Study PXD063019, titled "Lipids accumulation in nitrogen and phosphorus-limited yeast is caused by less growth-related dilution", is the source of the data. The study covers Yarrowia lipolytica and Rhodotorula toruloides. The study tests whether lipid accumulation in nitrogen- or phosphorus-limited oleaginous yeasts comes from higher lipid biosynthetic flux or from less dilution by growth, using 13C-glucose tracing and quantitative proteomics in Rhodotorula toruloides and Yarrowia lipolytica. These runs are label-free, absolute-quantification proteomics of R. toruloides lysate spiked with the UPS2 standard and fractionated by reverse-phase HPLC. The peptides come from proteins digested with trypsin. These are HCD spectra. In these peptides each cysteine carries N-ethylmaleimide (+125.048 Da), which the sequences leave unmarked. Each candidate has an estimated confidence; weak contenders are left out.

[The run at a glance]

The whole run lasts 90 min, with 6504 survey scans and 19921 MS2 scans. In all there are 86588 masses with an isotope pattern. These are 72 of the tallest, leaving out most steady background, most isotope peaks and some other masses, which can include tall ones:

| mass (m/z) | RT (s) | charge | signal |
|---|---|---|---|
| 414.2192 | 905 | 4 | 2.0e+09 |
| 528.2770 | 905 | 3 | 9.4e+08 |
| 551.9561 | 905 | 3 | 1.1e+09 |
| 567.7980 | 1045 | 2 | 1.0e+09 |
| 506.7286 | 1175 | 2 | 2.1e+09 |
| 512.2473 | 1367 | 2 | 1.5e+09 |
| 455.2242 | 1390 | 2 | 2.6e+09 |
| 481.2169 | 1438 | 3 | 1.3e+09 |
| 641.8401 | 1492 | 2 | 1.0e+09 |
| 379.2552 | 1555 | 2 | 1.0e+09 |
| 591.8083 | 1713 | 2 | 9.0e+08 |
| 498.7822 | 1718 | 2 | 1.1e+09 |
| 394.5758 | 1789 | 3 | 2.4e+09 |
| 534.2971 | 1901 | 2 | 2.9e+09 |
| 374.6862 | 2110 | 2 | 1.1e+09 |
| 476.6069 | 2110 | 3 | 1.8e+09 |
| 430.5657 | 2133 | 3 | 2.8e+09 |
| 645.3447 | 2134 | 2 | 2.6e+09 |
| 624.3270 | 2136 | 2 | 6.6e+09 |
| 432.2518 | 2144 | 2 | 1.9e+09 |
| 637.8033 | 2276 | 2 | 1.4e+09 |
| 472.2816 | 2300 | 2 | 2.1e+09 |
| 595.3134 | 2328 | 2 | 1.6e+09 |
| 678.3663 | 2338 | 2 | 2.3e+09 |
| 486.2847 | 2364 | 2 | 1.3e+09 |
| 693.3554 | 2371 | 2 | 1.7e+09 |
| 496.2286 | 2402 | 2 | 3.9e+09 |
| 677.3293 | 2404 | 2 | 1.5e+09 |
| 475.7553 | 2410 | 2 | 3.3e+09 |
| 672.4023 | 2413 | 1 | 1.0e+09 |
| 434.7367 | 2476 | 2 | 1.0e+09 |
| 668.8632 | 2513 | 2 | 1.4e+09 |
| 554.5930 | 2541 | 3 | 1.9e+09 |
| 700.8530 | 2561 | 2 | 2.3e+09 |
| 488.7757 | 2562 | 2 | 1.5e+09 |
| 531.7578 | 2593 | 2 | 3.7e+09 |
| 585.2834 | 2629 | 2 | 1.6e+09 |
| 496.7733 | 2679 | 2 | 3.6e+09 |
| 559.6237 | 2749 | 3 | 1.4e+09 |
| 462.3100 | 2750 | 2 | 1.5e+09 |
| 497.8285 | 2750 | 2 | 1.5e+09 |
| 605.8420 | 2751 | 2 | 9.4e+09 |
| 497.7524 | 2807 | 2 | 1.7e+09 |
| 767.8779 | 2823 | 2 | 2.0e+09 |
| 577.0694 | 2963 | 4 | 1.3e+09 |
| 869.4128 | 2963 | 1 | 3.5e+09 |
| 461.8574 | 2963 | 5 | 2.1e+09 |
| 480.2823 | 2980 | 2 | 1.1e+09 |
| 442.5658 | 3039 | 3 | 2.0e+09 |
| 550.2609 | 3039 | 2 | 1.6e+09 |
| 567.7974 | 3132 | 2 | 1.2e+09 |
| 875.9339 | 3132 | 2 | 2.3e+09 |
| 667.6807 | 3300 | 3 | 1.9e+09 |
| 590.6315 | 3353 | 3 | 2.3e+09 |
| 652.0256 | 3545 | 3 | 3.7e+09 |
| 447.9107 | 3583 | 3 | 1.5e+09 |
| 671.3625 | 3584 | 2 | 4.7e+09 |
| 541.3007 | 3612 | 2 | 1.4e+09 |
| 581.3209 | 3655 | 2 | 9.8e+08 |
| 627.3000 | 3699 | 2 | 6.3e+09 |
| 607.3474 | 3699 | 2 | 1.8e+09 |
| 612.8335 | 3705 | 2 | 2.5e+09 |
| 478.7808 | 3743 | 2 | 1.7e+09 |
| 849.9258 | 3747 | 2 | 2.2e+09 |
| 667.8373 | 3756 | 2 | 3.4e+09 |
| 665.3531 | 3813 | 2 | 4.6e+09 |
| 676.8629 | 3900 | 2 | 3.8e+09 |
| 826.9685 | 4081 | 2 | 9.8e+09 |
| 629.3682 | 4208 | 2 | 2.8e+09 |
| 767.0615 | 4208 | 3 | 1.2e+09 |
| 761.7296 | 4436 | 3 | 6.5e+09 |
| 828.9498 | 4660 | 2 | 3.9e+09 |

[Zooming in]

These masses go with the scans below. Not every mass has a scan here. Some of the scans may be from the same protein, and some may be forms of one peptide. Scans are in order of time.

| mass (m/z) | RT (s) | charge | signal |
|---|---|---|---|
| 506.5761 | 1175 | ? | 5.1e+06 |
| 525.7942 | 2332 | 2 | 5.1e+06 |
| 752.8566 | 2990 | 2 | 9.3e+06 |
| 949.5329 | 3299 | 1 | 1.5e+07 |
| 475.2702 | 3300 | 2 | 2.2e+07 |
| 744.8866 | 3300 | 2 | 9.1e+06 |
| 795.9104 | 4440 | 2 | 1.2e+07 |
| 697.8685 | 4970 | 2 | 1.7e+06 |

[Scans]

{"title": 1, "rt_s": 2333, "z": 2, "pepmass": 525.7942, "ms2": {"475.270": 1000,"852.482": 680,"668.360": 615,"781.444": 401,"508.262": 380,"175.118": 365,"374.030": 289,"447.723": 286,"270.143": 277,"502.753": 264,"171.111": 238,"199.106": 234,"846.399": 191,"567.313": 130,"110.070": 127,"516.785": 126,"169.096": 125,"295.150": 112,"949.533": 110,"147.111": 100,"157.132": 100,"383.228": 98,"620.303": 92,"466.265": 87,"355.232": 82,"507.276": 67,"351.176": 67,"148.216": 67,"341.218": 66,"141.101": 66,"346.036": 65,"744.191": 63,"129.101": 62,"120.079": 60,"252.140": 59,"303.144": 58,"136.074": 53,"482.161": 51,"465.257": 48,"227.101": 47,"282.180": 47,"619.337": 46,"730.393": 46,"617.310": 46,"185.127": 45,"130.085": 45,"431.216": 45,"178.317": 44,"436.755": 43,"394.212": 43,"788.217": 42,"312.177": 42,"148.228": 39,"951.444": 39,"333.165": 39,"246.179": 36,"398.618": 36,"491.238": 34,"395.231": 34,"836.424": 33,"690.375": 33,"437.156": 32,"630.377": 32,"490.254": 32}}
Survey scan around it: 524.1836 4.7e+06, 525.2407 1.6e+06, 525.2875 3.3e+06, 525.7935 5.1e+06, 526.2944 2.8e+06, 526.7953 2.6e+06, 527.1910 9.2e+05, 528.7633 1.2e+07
Best match: TPAITTGYVK, very high, 99%
From: malate dehydrogenase (AAT19DRAFT_10614, A0A2S9ZZA5)
Interpreted peaks:
m/z 129.10: y1-H2O+
m/z 130.09: y1-NH3+
m/z 136.07: Imm-Y
m/z 141.10: int. PA-CO
m/z 147.11: y1+
m/z 157.13: int. AI-CO
m/z 169.10: int. PA
m/z 171.11: a2+
m/z 185.13: int. AI
m/z 199.11: b2+
m/z 246.18: y2+
m/z 270.14: b3+
m/z 282.18: int. PAI
m/z 355.23: a4+
m/z 383.23: b4+
m/z 466.27: y4+
m/z 475.27: y9++
m/z 516.79: prec-H2O++
m/z 567.31: y5+
m/z 668.36: y6+
m/z 781.44: y7+
m/z 852.48: y8+
m/z 949.53: y9+

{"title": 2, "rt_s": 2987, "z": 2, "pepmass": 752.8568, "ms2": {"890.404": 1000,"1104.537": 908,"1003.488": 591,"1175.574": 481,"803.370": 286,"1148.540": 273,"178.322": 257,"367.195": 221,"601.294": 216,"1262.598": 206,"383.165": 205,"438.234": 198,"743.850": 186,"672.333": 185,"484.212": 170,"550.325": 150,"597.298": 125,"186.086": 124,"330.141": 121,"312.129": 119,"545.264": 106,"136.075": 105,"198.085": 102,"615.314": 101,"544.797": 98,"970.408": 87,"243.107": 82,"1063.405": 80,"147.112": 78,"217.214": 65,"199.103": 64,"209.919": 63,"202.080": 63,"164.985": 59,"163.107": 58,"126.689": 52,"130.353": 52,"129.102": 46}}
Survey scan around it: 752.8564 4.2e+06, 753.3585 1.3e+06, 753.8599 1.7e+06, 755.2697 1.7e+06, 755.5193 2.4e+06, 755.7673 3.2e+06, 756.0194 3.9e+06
Best match: AGGGSATLSMAYAGYK, very high, 99%
From: malate dehydrogenase (AAT19DRAFT_10614, A0A2S9ZZA5)
Interpreted peaks:
m/z 129.10: y1-H2O+
m/z 136.08: Imm-Y
m/z 147.11: y1+
m/z 186.09: b3+
m/z 202.08: int. GGS
m/z 243.11: b4+
m/z 312.13: b5-H2O+
m/z 330.14: b5+
m/z 367.20: y3+
m/z 383.17: b6-H2O+
m/z 438.23: y4+
m/z 484.21: b7-H2O+
m/z 597.30: b8-H2O+
m/z 601.29: y5+
m/z 615.31: b8+
m/z 672.33: y6+
m/z 743.85: prec-H2O++
m/z 803.37: y7+
m/z 890.40: y8+
m/z 1003.49: y9+
m/z 1104.54: y10+
m/z 1175.57: y11+
m/z 1262.60: y12+

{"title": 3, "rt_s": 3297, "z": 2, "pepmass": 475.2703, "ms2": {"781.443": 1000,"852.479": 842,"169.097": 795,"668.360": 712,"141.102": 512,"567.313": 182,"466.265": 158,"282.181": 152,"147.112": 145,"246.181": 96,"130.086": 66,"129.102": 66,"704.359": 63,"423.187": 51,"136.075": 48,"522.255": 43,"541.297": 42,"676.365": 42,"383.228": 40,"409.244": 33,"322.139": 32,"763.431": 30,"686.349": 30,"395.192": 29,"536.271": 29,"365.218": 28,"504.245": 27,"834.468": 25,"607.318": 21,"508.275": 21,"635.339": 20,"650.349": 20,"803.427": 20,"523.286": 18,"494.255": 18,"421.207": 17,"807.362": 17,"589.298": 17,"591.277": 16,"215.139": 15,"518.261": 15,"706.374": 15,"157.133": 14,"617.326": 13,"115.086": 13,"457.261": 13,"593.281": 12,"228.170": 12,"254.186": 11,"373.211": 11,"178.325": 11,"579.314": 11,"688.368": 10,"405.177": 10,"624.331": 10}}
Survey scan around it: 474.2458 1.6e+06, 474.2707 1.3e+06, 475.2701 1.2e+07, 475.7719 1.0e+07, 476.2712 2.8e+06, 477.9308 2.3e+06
Relative to scan 1, this peptide measures about 101.05 Da lighter. Shared peaks include scan 1's y1+, y2+, y4+, y5+, y6+, y7+ and y8+. Moved by the same mass: scan 1's b3+ to 169.10 (b2+ here), b4+ to 282.18 (b3+ here).
Best match: PAITTGYVK, very high, 99%
From: malate dehydrogenase (AAT19DRAFT_10614, A0A2S9ZZA5)
Interpreted peaks:
m/z 129.10: y1-H2O+
m/z 130.09: y1-NH3+
m/z 136.08: Imm-Y
m/z 141.10: a2+
m/z 147.11: y1+
m/z 169.10: b2+
m/z 215.14: int. IT
m/z 228.17: y2-H2O+
m/z 246.18: y2+
m/z 254.19: a3+
m/z 282.18: b3+
m/z 322.14: int. TGY
m/z 365.22: b4-H2O+
m/z 383.23: b4+
m/z 409.24: y3+
m/z 421.21: int. TGYV
m/z 423.19: int. TTGY
m/z 466.27: y4+
m/z 523.29: b6-H2O+
m/z 541.30: b6+
m/z 567.31: y5+
m/z 650.35: y6-H2O+
m/z 668.36: y6+
m/z 676.37: a7+
m/z 686.35: b7-H2O+
m/z 704.36: b7+
m/z 763.43: y7-H2O+
m/z 781.44: y7+
m/z 803.43: b8+
m/z 834.47: y8-H2O+
m/z 852.48: y8+

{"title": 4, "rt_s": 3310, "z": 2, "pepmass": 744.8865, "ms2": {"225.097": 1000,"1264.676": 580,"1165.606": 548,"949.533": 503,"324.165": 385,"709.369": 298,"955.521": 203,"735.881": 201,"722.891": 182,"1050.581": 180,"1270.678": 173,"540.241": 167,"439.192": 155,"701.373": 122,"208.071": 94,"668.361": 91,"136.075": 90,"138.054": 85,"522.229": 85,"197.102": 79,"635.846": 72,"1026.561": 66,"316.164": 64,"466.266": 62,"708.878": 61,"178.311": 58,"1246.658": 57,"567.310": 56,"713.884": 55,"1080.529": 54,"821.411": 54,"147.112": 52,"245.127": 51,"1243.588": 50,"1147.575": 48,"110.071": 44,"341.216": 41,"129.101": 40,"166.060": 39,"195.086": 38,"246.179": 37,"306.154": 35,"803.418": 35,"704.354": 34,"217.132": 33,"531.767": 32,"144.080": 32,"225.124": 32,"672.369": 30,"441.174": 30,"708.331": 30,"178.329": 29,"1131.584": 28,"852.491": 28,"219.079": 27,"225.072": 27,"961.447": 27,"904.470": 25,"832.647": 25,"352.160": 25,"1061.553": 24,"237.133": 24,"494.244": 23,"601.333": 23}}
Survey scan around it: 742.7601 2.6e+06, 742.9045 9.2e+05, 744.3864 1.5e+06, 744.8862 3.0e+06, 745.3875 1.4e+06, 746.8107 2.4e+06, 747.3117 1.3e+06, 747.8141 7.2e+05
Relative to scan 1, the neutral mass is about 438.18 Da heavier. Shared peaks include that scan's y1+, y2+, y4+, y5+, y6+, y8+ and y9+. Moved by the same mass: scan 1's b3+ to 708.33 (b7+ here), b4+ to 821.41 (b8+ here).
Best match: SHVDTPAITTGYVK, very high, 99%
From: malate dehydrogenase (AAT19DRAFT_10614, A0A2S9ZZA5)
Interpreted peaks:
m/z 110.07: Imm-H
m/z 129.10: y1-H2O+
m/z 136.08: Imm-Y
m/z 147.11: y1+
m/z 197.10: a2+
m/z 225.10: b2+
m/z 237.13: int. HV
m/z 246.18: y2+
m/z 306.15: b3-H2O+
m/z 324.17: b3+
m/z 352.16: int. HVD
m/z 439.19: b4+
m/z 466.27: y4+
m/z 522.23: b5-H2O+
m/z 531.77: b11-H2O++
m/z 540.24: b5+
m/z 567.31: y5+
m/z 668.36: y6+
m/z 701.37: y13++
m/z 708.33: b7+
m/z 735.88: prec-H2O++
m/z 821.41: b8+
m/z 852.49: y8+
m/z 949.53: y9+
m/z 1050.58: y10+
m/z 1080.53: b11+
m/z 1165.61: y11+
m/z 1243.59: b12+
m/z 1246.66: y12-H2O+
m/z 1264.68: y12+

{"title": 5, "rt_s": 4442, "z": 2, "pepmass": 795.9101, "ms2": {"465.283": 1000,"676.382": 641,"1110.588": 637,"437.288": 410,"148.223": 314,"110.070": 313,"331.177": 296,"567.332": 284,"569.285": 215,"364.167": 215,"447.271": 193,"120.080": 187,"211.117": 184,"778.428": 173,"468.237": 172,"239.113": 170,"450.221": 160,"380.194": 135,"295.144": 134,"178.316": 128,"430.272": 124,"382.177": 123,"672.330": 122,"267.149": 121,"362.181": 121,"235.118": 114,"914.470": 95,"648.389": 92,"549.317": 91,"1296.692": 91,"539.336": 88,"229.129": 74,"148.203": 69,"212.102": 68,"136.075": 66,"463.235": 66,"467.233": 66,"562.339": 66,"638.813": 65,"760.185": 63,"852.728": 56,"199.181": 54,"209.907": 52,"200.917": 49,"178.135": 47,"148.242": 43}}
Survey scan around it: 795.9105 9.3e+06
Best match: FFSVPVELGPNGAEK, high, 90%
From: malate dehydrogenase (AAT19DRAFT_10614, A0A2S9ZZA5)
Interpreted peaks:
m/z 120.08: Imm-F
m/z 267.15: a2+
m/z 295.14: b2+
m/z 364.17: b3-H2O+
m/z 382.18: b3+
m/z 463.24: b4-H2O+
m/z 672.33: y7+
m/z 914.47: y9+
m/z 1110.59: y11+
m/z 1296.69: y13+

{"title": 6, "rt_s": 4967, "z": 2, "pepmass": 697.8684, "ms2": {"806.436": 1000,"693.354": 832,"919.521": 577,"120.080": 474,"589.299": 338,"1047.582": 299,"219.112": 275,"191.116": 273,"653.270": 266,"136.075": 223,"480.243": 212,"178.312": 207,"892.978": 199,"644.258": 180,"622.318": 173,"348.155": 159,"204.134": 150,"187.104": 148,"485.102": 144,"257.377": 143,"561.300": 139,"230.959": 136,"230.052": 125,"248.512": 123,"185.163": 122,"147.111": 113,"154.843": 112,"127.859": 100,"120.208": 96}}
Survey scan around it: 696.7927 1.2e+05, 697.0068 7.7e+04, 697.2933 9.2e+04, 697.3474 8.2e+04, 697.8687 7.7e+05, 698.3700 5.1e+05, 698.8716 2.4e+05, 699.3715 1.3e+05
Best match: FAEQLIAAAFEGK, very high, 99%
From: malate dehydrogenase (AAT19DRAFT_10614, A0A2S9ZZA5)
Interpreted peaks:
m/z 120.08: Imm-F
m/z 147.11: y1+
m/z 187.10: y2-NH3+
m/z 191.12: a2+
m/z 204.13: y2+
m/z 219.11: b2+
m/z 348.16: b3+
m/z 480.24: y4+
m/z 561.30: a5+
m/z 589.30: b5+
m/z 622.32: y6+
m/z 693.35: y7+
m/z 806.44: y8+
m/z 919.52: y9+
m/z 1047.58: y10+

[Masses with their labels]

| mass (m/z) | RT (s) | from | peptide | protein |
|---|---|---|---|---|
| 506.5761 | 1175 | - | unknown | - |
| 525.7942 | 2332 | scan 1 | TPAITTGYVK | malate dehydrogenase (A0A2S9ZZA5) |
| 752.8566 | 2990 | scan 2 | AGGGSATLSMAYAGYK | malate dehydrogenase (A0A2S9ZZA5) |
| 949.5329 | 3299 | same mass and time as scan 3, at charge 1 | PAITTGYVK | malate dehydrogenase (A0A2S9ZZA5) |
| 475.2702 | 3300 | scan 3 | PAITTGYVK | malate dehydrogenase (A0A2S9ZZA5) |
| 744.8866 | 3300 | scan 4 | SHVDTPAITTGYVK | malate dehydrogenase (A0A2S9ZZA5) |
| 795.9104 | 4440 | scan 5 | FFSVPVELGPNGAEK | malate dehydrogenase (A0A2S9ZZA5) |
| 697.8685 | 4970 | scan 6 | FAEQLIAAAFEGK | malate dehydrogenase (A0A2S9ZZA5) |

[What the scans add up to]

- Scans 1, 2, 3, 4, 5 and 6: 6 peptides of malate dehydrogenase (AAT19DRAFT_10614, A0A2S9ZZA5). These scans cover residues 51-64, 231-259 and 286-300 of its 338 residues.